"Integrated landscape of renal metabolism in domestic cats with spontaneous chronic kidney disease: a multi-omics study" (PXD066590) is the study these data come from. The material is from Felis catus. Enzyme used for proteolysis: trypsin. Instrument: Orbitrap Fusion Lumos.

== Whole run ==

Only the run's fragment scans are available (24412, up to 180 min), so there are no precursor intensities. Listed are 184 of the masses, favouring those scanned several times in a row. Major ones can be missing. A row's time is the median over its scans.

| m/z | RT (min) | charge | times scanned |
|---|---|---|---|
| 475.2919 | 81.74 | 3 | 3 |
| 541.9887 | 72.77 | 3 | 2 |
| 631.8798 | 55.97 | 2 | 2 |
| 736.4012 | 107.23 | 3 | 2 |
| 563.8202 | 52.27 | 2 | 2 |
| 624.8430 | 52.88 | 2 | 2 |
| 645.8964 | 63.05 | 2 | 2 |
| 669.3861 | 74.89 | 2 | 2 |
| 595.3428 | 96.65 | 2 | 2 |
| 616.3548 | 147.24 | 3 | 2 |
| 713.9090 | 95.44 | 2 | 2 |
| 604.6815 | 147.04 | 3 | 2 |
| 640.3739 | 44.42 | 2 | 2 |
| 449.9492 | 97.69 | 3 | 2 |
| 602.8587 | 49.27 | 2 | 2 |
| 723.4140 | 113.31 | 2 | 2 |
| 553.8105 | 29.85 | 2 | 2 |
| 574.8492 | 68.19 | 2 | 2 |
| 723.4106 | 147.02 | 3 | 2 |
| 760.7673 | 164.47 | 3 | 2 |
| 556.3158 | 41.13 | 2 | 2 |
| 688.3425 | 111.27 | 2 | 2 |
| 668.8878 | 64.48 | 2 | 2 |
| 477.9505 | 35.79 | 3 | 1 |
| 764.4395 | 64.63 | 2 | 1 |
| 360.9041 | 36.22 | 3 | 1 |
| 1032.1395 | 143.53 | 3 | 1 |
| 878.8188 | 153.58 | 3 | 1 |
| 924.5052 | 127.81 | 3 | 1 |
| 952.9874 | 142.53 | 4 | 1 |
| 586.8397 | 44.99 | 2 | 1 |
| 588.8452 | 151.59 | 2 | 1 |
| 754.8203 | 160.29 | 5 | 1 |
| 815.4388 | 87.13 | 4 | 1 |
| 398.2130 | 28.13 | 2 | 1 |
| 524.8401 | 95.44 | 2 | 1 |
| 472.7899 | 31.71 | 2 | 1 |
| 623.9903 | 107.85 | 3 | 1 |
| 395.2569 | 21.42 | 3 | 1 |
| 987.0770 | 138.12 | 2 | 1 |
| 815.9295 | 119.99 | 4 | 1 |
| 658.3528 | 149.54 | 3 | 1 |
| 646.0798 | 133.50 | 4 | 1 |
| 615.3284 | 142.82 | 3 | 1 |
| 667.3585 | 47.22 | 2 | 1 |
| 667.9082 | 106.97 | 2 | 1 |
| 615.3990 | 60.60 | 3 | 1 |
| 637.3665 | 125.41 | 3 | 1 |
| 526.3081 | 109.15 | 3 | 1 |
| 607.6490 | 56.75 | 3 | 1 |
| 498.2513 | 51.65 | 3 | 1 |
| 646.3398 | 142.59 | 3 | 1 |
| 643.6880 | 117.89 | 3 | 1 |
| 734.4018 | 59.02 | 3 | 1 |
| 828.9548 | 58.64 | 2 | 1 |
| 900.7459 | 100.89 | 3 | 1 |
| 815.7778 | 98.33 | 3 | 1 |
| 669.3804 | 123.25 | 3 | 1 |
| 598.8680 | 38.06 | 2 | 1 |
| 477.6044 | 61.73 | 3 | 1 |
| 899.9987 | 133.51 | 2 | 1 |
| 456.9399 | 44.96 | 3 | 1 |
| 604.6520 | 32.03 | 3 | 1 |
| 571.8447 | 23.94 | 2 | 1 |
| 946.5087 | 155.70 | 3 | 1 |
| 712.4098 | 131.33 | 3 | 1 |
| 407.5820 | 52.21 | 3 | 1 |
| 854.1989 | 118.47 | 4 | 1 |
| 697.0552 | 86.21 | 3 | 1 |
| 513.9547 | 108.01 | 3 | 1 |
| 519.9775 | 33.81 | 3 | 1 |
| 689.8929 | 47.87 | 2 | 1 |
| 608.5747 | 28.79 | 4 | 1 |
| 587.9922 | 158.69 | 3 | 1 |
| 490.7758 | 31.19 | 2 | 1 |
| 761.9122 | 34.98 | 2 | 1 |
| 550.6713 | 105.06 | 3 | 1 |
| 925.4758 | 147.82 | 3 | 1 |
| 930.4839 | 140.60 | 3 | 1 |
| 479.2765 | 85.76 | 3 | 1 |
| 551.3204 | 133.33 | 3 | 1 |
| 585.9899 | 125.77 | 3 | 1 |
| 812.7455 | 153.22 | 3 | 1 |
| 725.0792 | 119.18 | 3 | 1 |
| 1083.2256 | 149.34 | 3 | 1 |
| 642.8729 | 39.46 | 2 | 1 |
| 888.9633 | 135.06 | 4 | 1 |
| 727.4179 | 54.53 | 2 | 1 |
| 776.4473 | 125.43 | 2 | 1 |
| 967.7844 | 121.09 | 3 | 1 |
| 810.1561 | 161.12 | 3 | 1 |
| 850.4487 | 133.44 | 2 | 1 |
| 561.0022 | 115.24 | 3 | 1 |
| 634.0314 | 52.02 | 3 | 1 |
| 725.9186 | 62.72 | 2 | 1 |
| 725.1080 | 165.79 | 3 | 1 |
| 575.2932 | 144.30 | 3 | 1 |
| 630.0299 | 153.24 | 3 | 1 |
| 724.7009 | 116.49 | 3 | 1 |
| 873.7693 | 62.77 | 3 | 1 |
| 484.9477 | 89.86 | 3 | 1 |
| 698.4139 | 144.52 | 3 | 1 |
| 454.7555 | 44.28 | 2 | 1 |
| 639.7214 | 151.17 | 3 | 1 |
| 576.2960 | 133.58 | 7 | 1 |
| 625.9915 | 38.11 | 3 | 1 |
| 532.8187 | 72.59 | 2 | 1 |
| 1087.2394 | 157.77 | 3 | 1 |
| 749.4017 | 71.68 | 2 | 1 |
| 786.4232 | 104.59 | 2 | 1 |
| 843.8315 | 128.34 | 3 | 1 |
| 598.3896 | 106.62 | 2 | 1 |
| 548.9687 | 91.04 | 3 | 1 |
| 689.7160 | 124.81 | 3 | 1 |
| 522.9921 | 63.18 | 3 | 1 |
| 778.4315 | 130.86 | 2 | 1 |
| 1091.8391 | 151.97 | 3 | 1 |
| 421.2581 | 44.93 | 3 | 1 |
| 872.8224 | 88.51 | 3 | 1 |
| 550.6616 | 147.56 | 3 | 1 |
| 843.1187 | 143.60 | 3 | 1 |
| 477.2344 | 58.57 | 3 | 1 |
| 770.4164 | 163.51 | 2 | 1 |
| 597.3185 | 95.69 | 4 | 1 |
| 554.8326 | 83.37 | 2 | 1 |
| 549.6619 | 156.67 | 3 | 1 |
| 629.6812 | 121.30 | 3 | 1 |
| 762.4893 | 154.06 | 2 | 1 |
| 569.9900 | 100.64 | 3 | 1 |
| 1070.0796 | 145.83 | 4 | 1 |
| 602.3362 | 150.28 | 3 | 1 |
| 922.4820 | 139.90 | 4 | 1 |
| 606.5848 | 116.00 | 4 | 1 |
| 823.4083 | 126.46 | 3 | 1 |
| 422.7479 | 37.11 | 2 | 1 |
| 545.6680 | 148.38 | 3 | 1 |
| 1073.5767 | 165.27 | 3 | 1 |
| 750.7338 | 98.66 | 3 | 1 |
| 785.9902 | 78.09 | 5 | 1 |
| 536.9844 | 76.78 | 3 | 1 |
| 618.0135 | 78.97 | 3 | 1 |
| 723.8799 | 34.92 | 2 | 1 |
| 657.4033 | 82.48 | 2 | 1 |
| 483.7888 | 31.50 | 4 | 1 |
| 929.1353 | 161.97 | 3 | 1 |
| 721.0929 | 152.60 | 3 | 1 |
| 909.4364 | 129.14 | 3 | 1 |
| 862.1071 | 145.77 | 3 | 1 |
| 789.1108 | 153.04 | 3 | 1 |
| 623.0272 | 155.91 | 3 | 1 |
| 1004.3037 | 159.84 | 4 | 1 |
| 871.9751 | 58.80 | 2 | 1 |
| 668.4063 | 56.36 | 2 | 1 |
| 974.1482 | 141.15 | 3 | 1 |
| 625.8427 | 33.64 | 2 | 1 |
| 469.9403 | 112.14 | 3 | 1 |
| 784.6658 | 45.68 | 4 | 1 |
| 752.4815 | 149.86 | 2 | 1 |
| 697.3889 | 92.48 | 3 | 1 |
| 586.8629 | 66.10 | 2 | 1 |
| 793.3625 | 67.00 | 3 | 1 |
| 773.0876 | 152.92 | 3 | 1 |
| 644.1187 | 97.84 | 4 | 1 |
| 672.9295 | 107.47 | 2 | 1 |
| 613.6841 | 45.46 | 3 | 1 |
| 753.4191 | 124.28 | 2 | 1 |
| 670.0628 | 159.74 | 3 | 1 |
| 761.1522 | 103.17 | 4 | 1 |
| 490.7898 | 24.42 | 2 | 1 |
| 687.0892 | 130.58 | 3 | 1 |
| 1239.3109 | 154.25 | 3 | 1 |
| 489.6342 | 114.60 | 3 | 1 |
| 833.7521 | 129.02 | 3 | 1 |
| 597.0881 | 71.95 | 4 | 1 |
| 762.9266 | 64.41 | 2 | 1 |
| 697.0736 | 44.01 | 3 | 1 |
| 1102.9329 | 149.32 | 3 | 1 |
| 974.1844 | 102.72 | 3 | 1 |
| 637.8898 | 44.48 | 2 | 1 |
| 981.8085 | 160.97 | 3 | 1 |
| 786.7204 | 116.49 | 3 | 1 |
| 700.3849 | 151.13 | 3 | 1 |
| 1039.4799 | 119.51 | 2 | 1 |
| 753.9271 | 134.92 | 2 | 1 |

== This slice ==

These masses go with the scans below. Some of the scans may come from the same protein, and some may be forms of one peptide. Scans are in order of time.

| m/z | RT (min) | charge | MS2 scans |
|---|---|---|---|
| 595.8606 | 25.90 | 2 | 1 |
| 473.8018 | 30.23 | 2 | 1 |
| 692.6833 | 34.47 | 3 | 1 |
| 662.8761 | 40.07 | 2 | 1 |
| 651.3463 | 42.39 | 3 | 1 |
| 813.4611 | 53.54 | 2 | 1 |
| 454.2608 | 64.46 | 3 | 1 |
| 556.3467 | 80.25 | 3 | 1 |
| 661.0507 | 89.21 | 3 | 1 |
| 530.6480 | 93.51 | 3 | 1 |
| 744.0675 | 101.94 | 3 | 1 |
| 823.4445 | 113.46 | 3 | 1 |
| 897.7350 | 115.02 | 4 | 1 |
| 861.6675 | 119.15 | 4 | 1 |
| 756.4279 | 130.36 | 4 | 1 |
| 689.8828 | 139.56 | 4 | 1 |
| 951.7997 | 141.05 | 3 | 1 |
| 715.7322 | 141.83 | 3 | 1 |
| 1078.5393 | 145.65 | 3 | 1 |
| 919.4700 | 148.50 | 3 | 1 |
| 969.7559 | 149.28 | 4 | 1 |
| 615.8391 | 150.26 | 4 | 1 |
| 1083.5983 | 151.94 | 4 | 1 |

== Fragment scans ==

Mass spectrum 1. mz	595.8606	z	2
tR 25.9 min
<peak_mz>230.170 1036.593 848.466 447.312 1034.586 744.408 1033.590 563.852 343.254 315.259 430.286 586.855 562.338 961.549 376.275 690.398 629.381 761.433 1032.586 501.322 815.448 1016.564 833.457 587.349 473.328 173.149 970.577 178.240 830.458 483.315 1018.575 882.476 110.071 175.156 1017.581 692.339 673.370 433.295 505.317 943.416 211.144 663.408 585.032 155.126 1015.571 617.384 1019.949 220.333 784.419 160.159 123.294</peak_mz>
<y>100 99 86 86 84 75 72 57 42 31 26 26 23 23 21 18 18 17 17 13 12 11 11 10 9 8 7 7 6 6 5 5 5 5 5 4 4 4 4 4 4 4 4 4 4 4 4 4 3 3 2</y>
Peaks accounted for:
376.275	y1 +K(tmt)
447.312	y2 +A
562.338	y3 +D
690.398	y4 +Q
761.433	y5 +A
848.466	y6 +S
343.254	b1 +(tmt)-I
430.286	b2 +S
501.322	b3 +A
629.381	b4 +Q
744.408	b5 +D
815.448	b6 +A
673.370	y4-NH3
830.458	y6-H2O
483.315	b3-H2O
315.259	a1
473.328	a3
586.855	p-H2O++
587.349	p-NH3++
230.170	tag ion
Candidate sequences:
1. (tmt)-ISAQDAK(tmt) | 0.99

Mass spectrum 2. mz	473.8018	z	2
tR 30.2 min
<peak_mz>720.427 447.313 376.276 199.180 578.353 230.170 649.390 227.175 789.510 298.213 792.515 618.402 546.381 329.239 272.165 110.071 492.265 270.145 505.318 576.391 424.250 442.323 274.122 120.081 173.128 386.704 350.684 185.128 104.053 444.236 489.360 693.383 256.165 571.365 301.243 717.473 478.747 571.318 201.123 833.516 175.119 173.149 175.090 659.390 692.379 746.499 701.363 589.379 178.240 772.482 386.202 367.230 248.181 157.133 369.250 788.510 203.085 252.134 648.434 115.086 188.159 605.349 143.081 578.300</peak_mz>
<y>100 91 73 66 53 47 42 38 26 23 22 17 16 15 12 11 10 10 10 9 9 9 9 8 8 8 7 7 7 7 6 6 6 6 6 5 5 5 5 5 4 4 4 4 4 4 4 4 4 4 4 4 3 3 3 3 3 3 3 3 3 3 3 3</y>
Peaks accounted for:
376.276	y1 +K(tmt)
447.313	y2 +A
578.353	y3 +M
649.390	y4 +A
720.427	y5 +A
833.516	y6 +I
227.175	b2 +II
298.213	b3 +A
369.250	b4 +A
199.180	a2
115.086	int AA-CO
143.081	int AA
157.133	int IA-CO
175.090	int AM-CO
185.128	int IA
203.085	int AM
256.165	int IAA
274.122	int AAM
104.053	imm. M
230.170	tag ion
Candidate sequences:
1. IIAAMAK(tmt) | 0.99

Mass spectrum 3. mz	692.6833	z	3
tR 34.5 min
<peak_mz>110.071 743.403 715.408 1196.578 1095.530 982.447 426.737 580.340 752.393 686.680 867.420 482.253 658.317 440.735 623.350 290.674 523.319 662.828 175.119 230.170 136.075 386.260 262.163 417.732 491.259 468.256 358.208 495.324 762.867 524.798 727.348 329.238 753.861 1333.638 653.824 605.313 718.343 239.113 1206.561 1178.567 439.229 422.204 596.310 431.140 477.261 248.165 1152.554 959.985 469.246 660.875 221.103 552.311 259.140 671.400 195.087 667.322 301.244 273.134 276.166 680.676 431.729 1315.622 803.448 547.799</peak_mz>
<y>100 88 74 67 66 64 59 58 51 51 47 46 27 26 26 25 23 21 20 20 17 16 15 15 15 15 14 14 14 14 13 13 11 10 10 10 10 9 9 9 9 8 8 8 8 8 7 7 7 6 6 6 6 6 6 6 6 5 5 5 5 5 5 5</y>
Peaks accounted for:
175.119	y1 +R
276.166	y2 +T
439.229	y3 +Y
552.311	y4 +L
623.350	y5 +A
752.393	y6 +E
867.420	y7 +D
982.447	y8 +D
1095.530	y9 +L
1196.578	y10 +T
1333.638	y11 +H
667.322	y11++
329.238	b1 +(tmt)-V
386.260	b2 +G
523.319	b3 +H
262.163	b3++
580.340	b4 +G
290.674	b4++
743.403	b5 +Y
440.735	b6++ +H
491.259	b7++ +T
547.799	b8++ +L
605.313	b9++ +D
662.828	b10++ +D
727.348	b11++ +E
762.867	b12++ +A
259.140	y2-NH3
422.204	y3-NH3
1178.567	y10-H2O
1315.622	y11-H2O
658.317	y11-H2O++
431.729	b6-H2O++
482.253	b7-H2O++
596.310	b9-H2O++
653.824	b10-H2O++
718.343	b11-H2O++
753.861	b12-H2O++
301.244	a1
495.324	a3
715.408	a5
686.680	p-H2O+++
195.087	int GH
221.103	int HT-H2O
239.113	int HT
431.140	int DDEA
110.071	imm. H
136.075	imm. Y
230.170	tag ion
Candidate sequences:
1. (tmt)-VGHGYHTLDDEALYTR | 0.99

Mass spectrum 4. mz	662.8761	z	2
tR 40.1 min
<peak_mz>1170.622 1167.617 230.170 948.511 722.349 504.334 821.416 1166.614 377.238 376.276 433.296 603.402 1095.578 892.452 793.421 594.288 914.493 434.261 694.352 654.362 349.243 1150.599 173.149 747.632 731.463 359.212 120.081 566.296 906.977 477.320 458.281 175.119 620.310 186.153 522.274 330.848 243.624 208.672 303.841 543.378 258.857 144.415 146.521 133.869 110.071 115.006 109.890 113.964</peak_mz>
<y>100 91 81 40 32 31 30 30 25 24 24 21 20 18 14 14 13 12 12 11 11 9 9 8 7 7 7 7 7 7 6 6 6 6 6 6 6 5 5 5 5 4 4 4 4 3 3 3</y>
Peaks accounted for:
376.276	y1 +K(tmt)
433.296	y2 +G
504.334	y3 +A
603.402	y4 +V
731.463	y5 +Q
948.511	y7 +GC(cam)
377.238	b1 +(tmt)-F
434.261	b2 +G
594.288	b3 +C(cam)
722.349	b4 +Q
821.416	b5 +V
892.452	b6 +A
349.243	a1
566.296	a3
694.352	a4
793.421	a5
654.362	p-NH3++
120.081	imm. F
230.170	tag ion
Candidate sequences:
1. (tmt)-FGC(cam)QVAGK(tmt) | 0.99

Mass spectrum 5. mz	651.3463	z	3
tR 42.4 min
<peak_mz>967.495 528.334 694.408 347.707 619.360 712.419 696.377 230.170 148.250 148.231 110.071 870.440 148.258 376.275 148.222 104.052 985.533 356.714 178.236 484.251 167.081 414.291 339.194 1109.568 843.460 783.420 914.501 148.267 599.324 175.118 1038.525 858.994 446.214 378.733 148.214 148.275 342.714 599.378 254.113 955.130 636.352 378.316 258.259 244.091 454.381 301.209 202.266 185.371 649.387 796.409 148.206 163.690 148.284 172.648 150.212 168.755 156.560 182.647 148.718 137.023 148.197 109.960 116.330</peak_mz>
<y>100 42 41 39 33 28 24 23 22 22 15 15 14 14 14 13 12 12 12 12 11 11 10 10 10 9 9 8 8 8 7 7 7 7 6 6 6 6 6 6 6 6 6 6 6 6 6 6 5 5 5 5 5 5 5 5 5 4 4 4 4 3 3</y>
Peaks accounted for:
175.118	y1 +R
599.324	y5
696.377	y6 +P
870.440	y8 +SS
967.495	y9 +P
484.251	y9++
1038.525	y10 +A
1109.568	y11 +A
301.209	b1 +(tmt)-A
414.291	b2 +I
528.334	b3 +N
712.419	b5 +PS
843.460	b6 +M
914.501	b7 +A
985.533	b8 +A
694.408	b5-H2O
104.052	imm. M
110.071	imm. H
230.170	tag ion
Candidate sequences:
1. (tmt)-AINPSMAAPSSPSLSHR | 0.99

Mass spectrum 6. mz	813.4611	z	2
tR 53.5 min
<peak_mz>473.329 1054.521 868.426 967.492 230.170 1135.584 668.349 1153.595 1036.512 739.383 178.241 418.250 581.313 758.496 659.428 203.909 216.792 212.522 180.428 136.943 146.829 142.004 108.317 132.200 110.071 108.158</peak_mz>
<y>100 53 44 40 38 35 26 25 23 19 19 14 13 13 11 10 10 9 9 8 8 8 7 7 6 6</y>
Peaks accounted for:
473.329	y2 +PK(tmt)
659.428	y4 +SV
758.496	y5 +V
418.250	b2 +(tmt)-ST
581.313	b3 +Y
668.349	b4 +S
739.383	b5 +A
868.426	b6 +E
967.492	b7 +V
1054.521	b8 +S
1153.595	b9 +V
1036.512	b8-H2O
1135.584	b9-H2O
230.170	tag ion
Candidate sequences:
1. (tmt)-STYSAEVSVPK(tmt) | 0.99

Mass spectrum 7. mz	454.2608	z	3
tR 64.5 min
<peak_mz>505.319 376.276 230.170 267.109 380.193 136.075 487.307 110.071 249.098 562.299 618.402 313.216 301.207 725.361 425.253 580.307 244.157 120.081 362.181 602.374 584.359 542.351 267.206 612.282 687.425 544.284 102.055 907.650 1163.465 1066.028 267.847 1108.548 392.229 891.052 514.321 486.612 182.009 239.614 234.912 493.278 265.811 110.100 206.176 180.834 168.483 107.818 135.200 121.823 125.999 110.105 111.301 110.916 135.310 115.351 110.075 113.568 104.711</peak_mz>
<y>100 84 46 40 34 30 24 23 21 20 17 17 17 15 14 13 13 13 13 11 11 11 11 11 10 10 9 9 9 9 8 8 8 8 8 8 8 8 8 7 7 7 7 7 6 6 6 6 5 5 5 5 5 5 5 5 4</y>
Peaks accounted for:
376.276	y1 +K(tmt)
505.319	y2 +E
618.402	y3 +L
267.109	b2 +EH
380.193	b3 +L
493.278	b4 +L
580.307	b5 +S
487.307	y2-H2O
244.157	y2-H2O++
249.098	b2-H2O
362.181	b3-H2O
562.299	b5-H2O
725.361	b6-H2O
102.055	a1
110.071	imm. H
136.075	imm. Y
230.170	tag ion
Candidate sequences:
1. EHLLSYLEK(tmt) | 0.99

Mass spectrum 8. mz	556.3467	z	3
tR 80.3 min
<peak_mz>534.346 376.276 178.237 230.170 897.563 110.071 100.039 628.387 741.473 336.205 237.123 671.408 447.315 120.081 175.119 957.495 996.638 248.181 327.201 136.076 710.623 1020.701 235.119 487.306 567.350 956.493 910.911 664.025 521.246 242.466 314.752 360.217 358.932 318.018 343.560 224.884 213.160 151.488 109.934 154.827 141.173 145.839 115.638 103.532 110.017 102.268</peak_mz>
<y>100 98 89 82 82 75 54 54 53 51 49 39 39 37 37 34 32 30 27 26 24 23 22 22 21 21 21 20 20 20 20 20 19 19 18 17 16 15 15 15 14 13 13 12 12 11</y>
Peaks accounted for:
376.276	y1 +K(tmt)
447.315	y2 +A
534.346	y3 +S
671.408	y4 +H
336.205	y4++
628.387	b4
741.473	b5 +I
897.563	b7 +VG
996.638	b8 +V
567.350	b9++ +H
327.201	y4-H2O++
487.306	a3
213.160	int IV
110.071	imm. H
230.170	tag ion
Candidate sequences:
1. (tmt)-DGLLIVGVHSAK(tmt) | 0.99

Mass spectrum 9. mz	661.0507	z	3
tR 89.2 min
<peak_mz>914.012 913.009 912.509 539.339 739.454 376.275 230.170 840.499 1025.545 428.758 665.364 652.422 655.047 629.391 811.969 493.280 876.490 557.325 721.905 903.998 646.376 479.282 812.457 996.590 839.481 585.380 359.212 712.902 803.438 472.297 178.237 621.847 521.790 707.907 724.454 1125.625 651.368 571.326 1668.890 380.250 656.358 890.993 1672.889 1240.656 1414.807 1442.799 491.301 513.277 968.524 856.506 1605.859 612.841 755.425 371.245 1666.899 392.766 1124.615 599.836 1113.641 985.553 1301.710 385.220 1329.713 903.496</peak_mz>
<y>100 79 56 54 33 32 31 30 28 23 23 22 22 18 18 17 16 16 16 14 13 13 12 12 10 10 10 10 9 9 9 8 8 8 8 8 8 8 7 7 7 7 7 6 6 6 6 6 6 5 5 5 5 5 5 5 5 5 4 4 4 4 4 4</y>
Peaks accounted for:
376.275	y1 +K(tmt)
539.339	y2 +Y
652.422	y3 +L
739.454	y4 +S
840.499	y5 +T
996.590	y7 +GV
1125.625	y8 +E
1240.656	y9 +D
755.425	y11++ +IR
811.969	y12++ +L
359.212	b1 +(tmt)-E
472.297	b2 +L
585.380	b3 +I
371.245	b4++ +R
856.506	b5 +D
428.758	b5++
985.553	b6 +E
493.280	b6++
521.790	b7++ +G
571.326	b8++ +V
621.847	b9++ +T
1329.713	b10 +S
665.364	b10++
1442.799	b11 +L
721.905	b11++
1605.859	b12 +Y
803.438	b12++
724.454	b4-NH3
839.481	b5-NH3
968.524	b6-NH3
1025.545	b7-NH3
513.277	b7-NH3++
1124.615	b8-NH3
612.841	b9-H2O++
656.358	b10-H2O++
712.902	b11-H2O++
1414.807	a11
655.047	p-H2O+++
385.220	int IRD
230.170	tag ion
Candidate sequences:
1. (tmt)-ELIRDEGVTSLYK(tmt) | 0.99

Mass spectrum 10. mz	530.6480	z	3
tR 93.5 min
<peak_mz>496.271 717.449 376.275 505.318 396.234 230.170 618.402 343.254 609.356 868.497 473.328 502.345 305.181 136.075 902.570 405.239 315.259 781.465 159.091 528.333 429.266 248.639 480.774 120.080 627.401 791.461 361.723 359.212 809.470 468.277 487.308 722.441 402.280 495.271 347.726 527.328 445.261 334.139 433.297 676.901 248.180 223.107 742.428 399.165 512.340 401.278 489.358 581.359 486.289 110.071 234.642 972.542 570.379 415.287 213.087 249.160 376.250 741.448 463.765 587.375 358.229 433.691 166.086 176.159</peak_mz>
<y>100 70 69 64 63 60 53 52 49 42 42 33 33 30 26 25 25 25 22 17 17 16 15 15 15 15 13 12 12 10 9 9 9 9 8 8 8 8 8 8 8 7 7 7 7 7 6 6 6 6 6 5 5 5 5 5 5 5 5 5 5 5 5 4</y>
Relative to scan 7, this peptide measures about 229.16 Da heavier. The peaks in common include scan 7's y1, y2 and y3. Shifted by that mass: that scan's b2 to 496.271, b3 to 609.356, b4 to 722.441, b5 to 809.470.
Peaks accounted for:
376.275	y1 +K(tmt)
505.318	y2 +E
618.402	y3 +L
781.465	y4 +Y
868.497	y5 +S
359.212	b1 +(tmt)-E
496.271	b2 +H
248.639	b2++
609.356	b3 +L
305.181	b3++
722.441	b4 +L
361.723	b4++
809.470	b5 +S
405.239	b5++
972.542	b6 +Y
487.308	y2-H2O
791.461	b5-H2O
396.234	b5-H2O++
468.277	a2
581.359	a3
110.071	imm. H
136.075	imm. Y
230.170	tag ion
Candidate sequences:
1. (tmt)-EHLLSYLEK(tmt) | 0.99

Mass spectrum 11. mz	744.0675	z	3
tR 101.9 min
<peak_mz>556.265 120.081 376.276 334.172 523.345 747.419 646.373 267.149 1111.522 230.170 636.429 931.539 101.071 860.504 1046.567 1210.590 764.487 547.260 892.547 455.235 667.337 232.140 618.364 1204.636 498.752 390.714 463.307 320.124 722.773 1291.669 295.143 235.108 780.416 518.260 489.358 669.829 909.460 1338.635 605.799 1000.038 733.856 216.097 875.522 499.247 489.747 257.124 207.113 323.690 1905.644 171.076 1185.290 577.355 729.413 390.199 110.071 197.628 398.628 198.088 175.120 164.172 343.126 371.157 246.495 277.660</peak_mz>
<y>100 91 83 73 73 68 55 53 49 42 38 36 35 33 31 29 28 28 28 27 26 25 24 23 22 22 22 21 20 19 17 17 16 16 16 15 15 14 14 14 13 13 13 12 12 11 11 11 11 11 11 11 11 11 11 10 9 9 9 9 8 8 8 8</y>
Peaks accounted for:
376.276	y1 +K(tmt)
523.345	y2 +F
636.429	y3 +L
764.487	y4 +Q
892.547	y5 +Q
667.337	b4
334.172	b4++
780.416	b5 +L
390.714	b5++
909.460	b6 +E
455.235	b6++
498.752	b7++ +S
1111.522	b8 +D
556.265	b8++
1210.590	b9 +V
605.799	b9++
669.829	b10++ +Q
733.856	b11++ +Q
875.522	y5-NH3
489.747	b7-H2O++
547.260	b8-H2O++
257.124	int QQ
101.071	imm. Q
110.071	imm. H
120.081	imm. F
230.170	tag ion
Candidate sequences:
1. (tmt)-GQHDLESDVQQQLFK(tmt) | 0.99

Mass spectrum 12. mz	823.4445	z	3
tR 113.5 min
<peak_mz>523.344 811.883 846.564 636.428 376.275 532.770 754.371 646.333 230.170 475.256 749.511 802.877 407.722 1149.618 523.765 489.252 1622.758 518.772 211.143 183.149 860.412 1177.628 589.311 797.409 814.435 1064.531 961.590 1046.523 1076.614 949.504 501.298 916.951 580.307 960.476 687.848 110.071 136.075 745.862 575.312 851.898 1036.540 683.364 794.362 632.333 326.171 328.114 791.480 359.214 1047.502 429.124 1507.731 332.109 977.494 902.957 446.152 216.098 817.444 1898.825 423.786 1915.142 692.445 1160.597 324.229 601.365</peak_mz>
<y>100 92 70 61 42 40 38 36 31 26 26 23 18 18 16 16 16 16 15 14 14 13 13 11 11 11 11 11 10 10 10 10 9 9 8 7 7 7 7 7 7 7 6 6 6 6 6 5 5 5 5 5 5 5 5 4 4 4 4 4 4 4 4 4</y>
Peaks accounted for:
376.275	y1 +K(tmt)
523.344	y2 +F
636.428	y3 +I
749.511	y4 +L
846.564	y5 +P
423.786	y5++
961.590	y6 +D
1076.614	y7 +D
501.298	b2 +(tmt)-RD
814.435	b5 +QAN
407.722	b5++
977.494	b6 +Y
489.252	b6++
1064.531	b7 +S
532.770	b7++
589.311	b8++ +L
646.333	b9++ +N
1507.731	b11 +TD
754.371	b11++
1622.758	b12 +D
811.883	b12++
860.412	b13++ +P
916.951	b14++ +L
683.364	b4-NH3
797.409	b5-NH3
960.476	b6-NH3
1046.523	b7-H2O
1047.502	b7-NH3
523.765	b7-H2O++
1160.597	b8-NH3
580.307	b8-H2O++
687.848	b10-H2O++
745.862	b11-NH3++
802.877	b12-H2O++
851.898	b13-NH3++
601.365	a3
949.504	a6
1036.540	a7
817.444	p-H2O+++
183.149	int PL-CO
211.143	int PL
216.098	int NT
324.229	int PLI
326.171	int DPL
328.114	int DDP
332.109	int TDD
446.152	int NTDD
136.075	imm. Y
230.170	tag ion
Candidate sequences:
1. (tmt)-RDQANYSLNTDDPLIFK(tmt) | 0.99

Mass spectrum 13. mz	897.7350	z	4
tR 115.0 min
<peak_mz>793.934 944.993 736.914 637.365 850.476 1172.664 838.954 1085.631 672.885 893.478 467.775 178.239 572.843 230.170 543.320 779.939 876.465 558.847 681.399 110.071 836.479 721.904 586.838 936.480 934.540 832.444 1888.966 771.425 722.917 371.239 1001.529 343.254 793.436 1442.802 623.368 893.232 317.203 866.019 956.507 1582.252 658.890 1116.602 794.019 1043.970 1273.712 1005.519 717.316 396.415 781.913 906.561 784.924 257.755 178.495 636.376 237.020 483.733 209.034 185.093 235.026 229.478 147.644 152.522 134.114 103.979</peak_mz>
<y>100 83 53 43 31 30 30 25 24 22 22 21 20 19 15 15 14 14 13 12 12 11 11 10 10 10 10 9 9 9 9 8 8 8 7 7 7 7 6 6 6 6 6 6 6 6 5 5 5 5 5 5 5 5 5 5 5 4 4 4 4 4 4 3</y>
Peaks accounted for:
371.239	y3 +PVR
1085.631	y7
543.320	y7++
1172.664	y8 +S
586.838	y8++
636.376	y9++ +V
1442.802	y11 +GN
721.904	y11++
838.954	y13++ +SF
1888.966	y15 +PD
944.993	y15++
1001.529	y16++ +I
317.203	b1 +(tmt)-S
934.540	b4 +MK(tmt)E
467.775	b4++
572.843	b6++ +PL
1273.712	b7 +E
637.365	b7++
672.885	b8++ +A
736.914	b9++ +Q
793.934	b10++ +N
850.476	b11++ +I
956.507	b13++ +PD
936.480	y15-NH3++
784.924	b10-H2O++
893.232	p-H2O++++
893.478	p-NH3++++
185.093	int SP
230.170	tag ion
Candidate sequences:
1. (tmt)-SMK(tmt)EPLEAQNIPDSFGNVSPEMK(tmt)PVR | 0.99

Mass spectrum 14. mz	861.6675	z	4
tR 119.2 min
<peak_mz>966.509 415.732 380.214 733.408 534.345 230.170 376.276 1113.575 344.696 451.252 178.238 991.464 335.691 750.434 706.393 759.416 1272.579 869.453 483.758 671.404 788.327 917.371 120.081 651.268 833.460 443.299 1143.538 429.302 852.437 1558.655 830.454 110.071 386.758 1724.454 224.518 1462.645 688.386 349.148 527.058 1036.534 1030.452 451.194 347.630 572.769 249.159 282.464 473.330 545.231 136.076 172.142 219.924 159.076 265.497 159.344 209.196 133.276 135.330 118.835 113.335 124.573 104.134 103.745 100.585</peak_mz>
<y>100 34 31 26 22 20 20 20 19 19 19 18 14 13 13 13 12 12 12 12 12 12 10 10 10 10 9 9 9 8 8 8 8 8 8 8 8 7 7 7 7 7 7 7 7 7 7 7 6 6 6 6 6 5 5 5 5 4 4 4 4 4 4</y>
Peaks accounted for:
651.268	y5
788.327	y6 +H
917.371	y7 +E
1030.452	y8 +L
1143.538	y9 +L
1272.579	y10 +E
991.464	y19++
688.386	b6
759.416	b7 +A
830.454	b8 +A
110.071	imm. H
230.170	tag ion
Candidate sequences:
1. (tmt)-AAASSAAAAASASASSPAGGGGEALELLEHC(cam)GVC(cam)R | 0.90

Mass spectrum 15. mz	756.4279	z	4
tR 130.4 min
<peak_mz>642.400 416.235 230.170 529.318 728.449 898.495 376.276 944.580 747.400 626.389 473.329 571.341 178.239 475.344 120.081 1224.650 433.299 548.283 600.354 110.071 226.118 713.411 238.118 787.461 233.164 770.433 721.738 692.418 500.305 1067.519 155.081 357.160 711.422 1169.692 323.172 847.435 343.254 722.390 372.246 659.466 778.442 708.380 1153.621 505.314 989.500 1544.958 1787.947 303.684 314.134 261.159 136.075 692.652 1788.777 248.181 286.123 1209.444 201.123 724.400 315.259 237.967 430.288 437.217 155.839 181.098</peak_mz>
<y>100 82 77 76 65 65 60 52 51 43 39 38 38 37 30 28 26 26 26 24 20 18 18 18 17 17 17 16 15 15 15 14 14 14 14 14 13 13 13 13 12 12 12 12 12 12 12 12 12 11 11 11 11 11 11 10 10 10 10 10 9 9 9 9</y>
Peaks accounted for:
376.276	y1 +K(tmt)
475.344	y2 +V
659.466	y4 +AI
944.580	y7 +PGM
626.389	y10++ +PPL
500.305	b4
571.341	b5 +A
713.411	b7 +AA
770.433	b8 +G
898.495	b9 +Q
1153.621	b12 +PGT
1224.650	b13 +A
226.118	int PGA
286.123	int PGM
323.172	int APPG
357.160	int PGMA
230.170	tag ion
Candidate sequences:
1. (tmt)-GAAAAAAGQPGTAPPGAPGAPPLPGMAIVK(tmt) | 0.90

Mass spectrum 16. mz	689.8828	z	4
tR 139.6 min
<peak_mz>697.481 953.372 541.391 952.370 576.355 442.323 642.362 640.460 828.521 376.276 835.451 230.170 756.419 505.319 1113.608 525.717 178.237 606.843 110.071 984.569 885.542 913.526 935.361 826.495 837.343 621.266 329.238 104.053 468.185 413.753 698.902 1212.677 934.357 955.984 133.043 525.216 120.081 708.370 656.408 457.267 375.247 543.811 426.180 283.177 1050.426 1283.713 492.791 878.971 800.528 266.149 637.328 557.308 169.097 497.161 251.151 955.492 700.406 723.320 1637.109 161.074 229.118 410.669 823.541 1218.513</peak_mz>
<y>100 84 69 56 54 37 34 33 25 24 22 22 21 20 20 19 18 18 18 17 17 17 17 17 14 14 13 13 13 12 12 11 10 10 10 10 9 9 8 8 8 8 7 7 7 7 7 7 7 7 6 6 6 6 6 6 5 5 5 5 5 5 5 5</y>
Peaks accounted for:
376.276	y1 +K(tmt)
505.319	y2 +E
576.355	y3 +A
826.495	y5 +HL
413.753	y5++
913.526	y6 +S
457.267	y6++
984.569	y7 +A
492.791	y7++
1113.608	y8 +E
557.308	y8++
1212.677	y9 +V
606.843	y9++
1283.713	y10 +A
642.362	y10++
698.902	y11++ +I
756.419	y12++ +D
835.451	y14++ +GT
878.971	y15++ +S
329.238	b1 +(tmt)-V
442.323	b2 +L
541.391	b3 +V
640.460	b4 +V
697.481	b5 +G
828.521	b6 +M
885.542	b7 +G
955.492	y17-H2O++
955.984	y17-NH3++
800.528	a6
229.118	int DI
251.151	int HL
104.053	imm. M
110.071	imm. H
230.170	tag ion
Candidate sequences:
1. (tmt)-VLVVGMGNSGTDIAVEASHLAEK(tmt) as its M+1 isotope | 0.99

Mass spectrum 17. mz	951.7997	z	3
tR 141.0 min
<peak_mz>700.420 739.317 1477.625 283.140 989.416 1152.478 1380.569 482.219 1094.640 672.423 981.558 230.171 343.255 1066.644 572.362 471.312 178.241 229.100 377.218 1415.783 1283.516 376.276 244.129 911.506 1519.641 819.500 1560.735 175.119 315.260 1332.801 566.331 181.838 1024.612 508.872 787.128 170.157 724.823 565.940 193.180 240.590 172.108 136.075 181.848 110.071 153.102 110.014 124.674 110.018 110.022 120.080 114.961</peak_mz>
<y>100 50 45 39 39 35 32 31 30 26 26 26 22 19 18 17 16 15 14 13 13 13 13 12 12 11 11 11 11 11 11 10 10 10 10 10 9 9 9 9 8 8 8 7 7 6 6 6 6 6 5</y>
Peaks accounted for:
175.119	y1 +R
482.219	y3 +C(cam)F
989.416	y8
1152.478	y9 +Y
1283.516	y10 +M
1380.569	y11 +P
1477.625	y12 +P
739.317	y12++
343.255	b1 +(tmt)-L
471.312	b2 +Q
572.362	b3 +T
700.420	b4 +Q
981.558	b7 +PPS
1094.640	b8 +L
315.260	a1
672.423	a4
1066.644	a8
229.100	int PM
283.140	int PGQ
120.080	imm. F
136.075	imm. Y
230.171	tag ion
Candidate sequences:
1. (tmt)-LQTQPPSLPGQPPMYSGTFDC(cam)FR | 0.99

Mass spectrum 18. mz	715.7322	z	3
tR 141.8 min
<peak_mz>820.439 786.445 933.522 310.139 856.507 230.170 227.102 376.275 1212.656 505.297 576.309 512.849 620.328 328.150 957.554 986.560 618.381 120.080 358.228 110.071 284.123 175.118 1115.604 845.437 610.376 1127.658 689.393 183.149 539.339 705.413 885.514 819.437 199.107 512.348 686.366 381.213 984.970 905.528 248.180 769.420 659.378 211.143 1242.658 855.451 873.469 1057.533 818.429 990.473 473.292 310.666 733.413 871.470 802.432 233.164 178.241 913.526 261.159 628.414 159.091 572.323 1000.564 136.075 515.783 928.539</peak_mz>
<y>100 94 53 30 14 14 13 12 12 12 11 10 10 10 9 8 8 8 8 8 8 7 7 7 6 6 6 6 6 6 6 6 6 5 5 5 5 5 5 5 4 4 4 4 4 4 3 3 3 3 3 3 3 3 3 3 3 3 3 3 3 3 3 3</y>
Peaks accounted for:
175.118	y1 +R
576.309	y5
689.393	y6 +L
786.445	y7 +P
885.514	y8 +V
986.560	y9 +T
1115.604	y10 +E
1212.656	y11 +P
358.228	b1 +(tmt)-Q
505.297	b2 +F
618.381	b3 +L
705.413	b4 +S
820.439	b5 +D
933.522	b6 +I
769.420	y7-NH3
802.432	b5-H2O
1242.658	b9-H2O
905.528	a6
183.149	int IP-CO
199.107	int PE-CO
211.143	int IP
227.102	int PE
233.164	int FL-CO
261.159	int FL
310.139	int PET-H2O
328.150	int PET
120.080	imm. F
230.170	tag ion
Candidate sequences:
1. (tmt)-QFLSDIPETVPLSTVNR | 0.99

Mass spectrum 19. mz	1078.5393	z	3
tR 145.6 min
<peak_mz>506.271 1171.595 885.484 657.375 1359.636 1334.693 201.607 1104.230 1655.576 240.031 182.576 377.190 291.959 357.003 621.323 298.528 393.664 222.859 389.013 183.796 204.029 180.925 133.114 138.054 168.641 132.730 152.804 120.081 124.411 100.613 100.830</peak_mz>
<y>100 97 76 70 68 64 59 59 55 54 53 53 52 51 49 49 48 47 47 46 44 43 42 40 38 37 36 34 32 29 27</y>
Peaks accounted for:
1359.636	y13
657.375	b5
885.484	b7 +ID
1171.595	b11
1334.693	b12 +Y
Candidate sequences:
1. (tmt)-ELGGAIDSGAAYVLEQATSHMGNSTQAAVR | 0.60
2. something unlisted | 0.40

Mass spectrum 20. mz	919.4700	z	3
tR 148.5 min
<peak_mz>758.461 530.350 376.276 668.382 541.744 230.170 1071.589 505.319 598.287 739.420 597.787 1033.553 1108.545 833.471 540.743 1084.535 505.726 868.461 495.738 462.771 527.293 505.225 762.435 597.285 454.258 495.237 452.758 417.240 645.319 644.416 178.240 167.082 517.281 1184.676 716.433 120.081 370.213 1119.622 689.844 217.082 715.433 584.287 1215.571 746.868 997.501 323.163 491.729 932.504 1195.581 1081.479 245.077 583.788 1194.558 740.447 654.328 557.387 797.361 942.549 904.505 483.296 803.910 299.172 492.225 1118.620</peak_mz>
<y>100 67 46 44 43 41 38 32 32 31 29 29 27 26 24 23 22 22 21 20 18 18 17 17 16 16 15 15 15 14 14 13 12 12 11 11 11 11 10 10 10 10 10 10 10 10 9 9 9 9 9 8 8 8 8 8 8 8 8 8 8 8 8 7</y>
Peaks accounted for:
376.276	y1 +K(tmt)
505.319	y2 +E
668.382	y3 +Y
739.420	y4 +A
370.213	y4++
868.461	y5 +E
997.501	y6 +E
1084.535	y7 +S
1215.571	y8 +M
557.387	b3 +(tmt)-ITL
644.416	b4 +S
758.461	b5 +N
942.549	b7 +PS
1071.589	b8 +E
1184.676	b9 +L
740.447	b5-H2O
230.170	tag ion
Candidate sequences:
1. (tmt)-ITLSNPSELDELMSEEAYEK(tmt) | 0.99

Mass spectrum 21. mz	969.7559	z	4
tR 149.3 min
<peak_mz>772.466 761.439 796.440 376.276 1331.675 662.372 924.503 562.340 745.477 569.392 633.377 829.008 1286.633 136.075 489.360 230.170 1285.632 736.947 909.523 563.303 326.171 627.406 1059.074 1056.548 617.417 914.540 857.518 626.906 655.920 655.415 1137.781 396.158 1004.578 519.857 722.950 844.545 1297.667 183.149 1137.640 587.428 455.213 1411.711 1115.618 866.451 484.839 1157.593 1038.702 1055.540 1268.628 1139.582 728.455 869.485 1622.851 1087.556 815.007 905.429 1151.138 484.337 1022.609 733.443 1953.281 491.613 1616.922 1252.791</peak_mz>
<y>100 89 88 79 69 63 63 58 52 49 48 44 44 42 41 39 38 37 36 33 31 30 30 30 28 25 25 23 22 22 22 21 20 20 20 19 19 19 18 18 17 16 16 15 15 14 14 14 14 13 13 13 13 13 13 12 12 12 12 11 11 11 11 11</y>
Peaks accounted for:
376.276	y1 +K(tmt)
562.340	y3 +GE
633.377	y4 +A
796.440	y5 +Y
909.523	y6 +I
1022.609	y7 +I
1137.640	y8 +D
1297.667	y9 +C(cam)
587.428	b1 +(tmt)-K(tmt)
484.337	b5++
1038.702	b6 +A
519.857	b6++
1137.781	b7 +V
569.392	b7++
1252.791	b8 +N(deam)
626.906	b8++
655.415	b9++ +G
736.947	b10++ +Y
772.466	b11++ +A
829.008	b12++ +L
857.518	b13++ +G
914.540	b15++ +GG
1059.074	b17++ +C(cam)E
1115.618	b18++ +L
1151.138	b19++ +A
136.075	imm. Y
230.170	tag ion
627.406	b8++ isotope
655.920	b9++ isotope
Candidate sequences:
1. (tmt)-K(tmt)PVIAAVN(deam)GYALGGGC(cam)ELAM(ox)MC(cam)DIIYAGEK(tmt) | 0.50
2. (tmt)-K(tmt)PVIAAVN(deam)GYALGGGC(cam)ELAMM(ox)C(cam)DIIYAGEK(tmt) | 0.45

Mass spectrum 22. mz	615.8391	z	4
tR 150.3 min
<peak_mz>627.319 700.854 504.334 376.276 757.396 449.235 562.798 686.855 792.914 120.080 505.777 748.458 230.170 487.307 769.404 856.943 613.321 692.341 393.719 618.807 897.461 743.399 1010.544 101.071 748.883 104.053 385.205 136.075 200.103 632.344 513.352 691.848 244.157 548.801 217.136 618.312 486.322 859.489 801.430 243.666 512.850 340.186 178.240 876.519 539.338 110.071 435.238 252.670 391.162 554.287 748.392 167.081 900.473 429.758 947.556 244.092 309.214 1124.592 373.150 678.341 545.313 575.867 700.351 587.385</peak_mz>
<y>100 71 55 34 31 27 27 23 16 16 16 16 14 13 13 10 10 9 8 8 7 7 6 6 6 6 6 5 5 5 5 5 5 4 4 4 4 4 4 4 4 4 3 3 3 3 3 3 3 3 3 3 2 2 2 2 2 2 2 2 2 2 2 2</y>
Peaks accounted for:
376.276	y1 +K(tmt)
504.334	y2 +Q
252.670	y2++
309.214	y3++ +L
748.458	y4 +M
876.519	y5 +Q
947.556	y6 +A
545.313	b3 +(tmt)-DLS
632.344	b4 +S
769.404	b5 +H
385.205	b5++
897.461	b6 +Q
449.235	b6++
1010.544	b7 +L
505.777	b7++
1124.592	b8 +N
562.798	b8++
627.319	b9++ +E
700.854	b10++ +F
757.396	b11++ +L
792.914	b12++ +A
856.943	b13++ +Q
486.322	y2-H2O
487.307	y2-NH3
244.157	y2-NH3++
859.489	y5-NH3
554.287	b8-NH3++
618.312	b9-H2O++
618.807	b9-NH3++
691.848	b10-H2O++
692.341	b10-NH3++
748.392	b11-H2O++
748.883	b11-NH3++
200.103	int AQ
244.092	int NE
373.150	int NEF-H2O
391.162	int NEF
101.071	imm. Q
104.053	imm. M
110.071	imm. H
120.080	imm. F
230.170	tag ion
Candidate sequences:
1. (tmt)-DLSSHQLNEFLAQMLQK(tmt) | 0.99

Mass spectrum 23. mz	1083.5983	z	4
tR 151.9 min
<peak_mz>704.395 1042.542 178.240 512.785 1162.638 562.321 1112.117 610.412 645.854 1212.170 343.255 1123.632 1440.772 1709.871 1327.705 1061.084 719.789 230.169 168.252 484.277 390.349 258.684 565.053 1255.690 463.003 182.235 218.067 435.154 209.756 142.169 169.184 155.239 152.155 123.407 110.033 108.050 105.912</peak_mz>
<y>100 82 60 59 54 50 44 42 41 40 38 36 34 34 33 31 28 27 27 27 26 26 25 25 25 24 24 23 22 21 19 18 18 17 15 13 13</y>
Peaks accounted for:
1042.542	y10
1440.772	y13 +WVI
1709.871	y16 +PGD
1112.117	y19++ +GVK(tmt)
1162.638	y20++ +T
1212.170	y21++ +V
1255.690	y22++ +S
1327.705	y24++ +GS
343.255	b1 +(tmt)-L
610.412	b4 +PAV
1123.632	b10
230.169	tag ion
Candidate sequences:
1. (tmt)-LPAVGGNEGVGQVVAVGSSVTGVK(tmt)PGDWVIPANAGLGTWR as its M+1 isotope | 0.90

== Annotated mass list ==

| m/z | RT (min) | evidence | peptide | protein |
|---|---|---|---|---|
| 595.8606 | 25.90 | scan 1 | (tmt)-ISAQDAK(tmt) | Enoyl-CoA hydratase, mitochondrial (A0ABI7X9J1) |
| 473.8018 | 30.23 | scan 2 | IIAAMAK(tmt) | Enoyl-CoA hydratase, mitochondrial (A0ABI7X9J1) |
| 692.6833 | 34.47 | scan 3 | (tmt)-VGHGYHTLDDEALYTR | ADA |
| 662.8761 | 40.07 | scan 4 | (tmt)-FGC(cam)QVAGK(tmt) | KHK |
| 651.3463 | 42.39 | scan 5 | (tmt)-AINPSMAAPSSPSLSHR | TNS1 |
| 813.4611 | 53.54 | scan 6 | (tmt)-STYSAEVSVPK(tmt) | LTA4H |
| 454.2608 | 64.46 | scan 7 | EHLLSYLEK(tmt) | TMOD3 |
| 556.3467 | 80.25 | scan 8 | (tmt)-DGLLIVGVHSAK(tmt) | NHLRC2 |
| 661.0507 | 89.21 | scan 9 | (tmt)-ELIRDEGVTSLYK(tmt) | SLC25A20 |
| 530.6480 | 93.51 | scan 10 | (tmt)-EHLLSYLEK(tmt) | TMOD3 |
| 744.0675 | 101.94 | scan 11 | (tmt)-GQHDLESDVQQQLFK(tmt) | USP24 |
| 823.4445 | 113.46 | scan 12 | (tmt)-RDQANYSLNTDDPLIFK(tmt) | ADA |
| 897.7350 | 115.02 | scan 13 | (tmt)-SMK(tmt)EPLEAQNIPDSFGNVSPEMK(tmt)PVR | LXN |
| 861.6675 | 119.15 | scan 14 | (tmt)-AAASSAAAAASASASSPAGGGGEALELLEHC(cam)GVC(cam)R | TRIM28 |
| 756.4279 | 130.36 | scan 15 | (tmt)-GAAAAAAGQPGTAPPGAPGAPPLPGMAIVK(tmt) | TRIM28 |
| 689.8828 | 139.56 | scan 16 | (tmt)-VLVVGMGNSGTDIAVEASHLAEK(tmt) as its M+1 isotope | FMO1 |
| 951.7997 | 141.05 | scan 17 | (tmt)-LQTQPPSLPGQPPMYSGTFDC(cam)FR | SLC25A20 |
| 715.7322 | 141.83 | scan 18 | (tmt)-QFLSDIPETVPLSTVNR | ACAA1 |
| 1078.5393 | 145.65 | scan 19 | (tmt)-ELGGAIDSGAAYVLEQATSHMGNSTQAAVR (uncertain) | ATL3, if the peptide is right |
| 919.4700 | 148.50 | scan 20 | (tmt)-ITLSNPSELDELMSEEAYEK(tmt) | GCSH |
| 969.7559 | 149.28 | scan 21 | (tmt)-K(tmt)PVIAAVN(deam)GYALGGGC(cam)ELAM(ox)MC(cam)DIIYAGEK(tmt) (site uncertain) | Enoyl-CoA hydratase, mitochondrial (A0ABI7X9J1) |
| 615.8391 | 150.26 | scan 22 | (tmt)-DLSSHQLNEFLAQMLQK(tmt) | LTA4H |
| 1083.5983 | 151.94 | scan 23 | (tmt)-LPAVGGNEGVGQVVAVGSSVTGVK(tmt)PGDWVIPANAGLGTWR as its M+1 isotope | MECR |

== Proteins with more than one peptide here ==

- Scans 1, 2 and 21: 3 peptides of Enoyl-CoA hydratase, mitochondrial (A0ABI7X9J1). These scans cover residues 352-381, 422-428 and 459-465 of its 514 residues.
- Scans 3 and 12: 2 peptides of Adenosine deaminase (ADA, A0ABI7YI20). These scans cover residues 236-251 and 285-301 of its 363 residues.
- Scans 6 and 22: 2 peptides of Leukotriene A(4) hydrolase (LTA4H, A0ABI7XWI5). These scans cover residues 155-165 and 502-518 of its 619 residues.
- Scans 9 and 17: 2 peptides of Solute carrier family 25 member 20 (SLC25A20, A0ABI8AT07). These scans cover residues 38-60 and 255-267 of its 301 residues.
- Scans 14 and 15: 2 peptides of Tripartite motif containing 28 (TRIM28, A0ABI8AP92). These scans cover residues 33-67 and 522-551 of its 845 residues.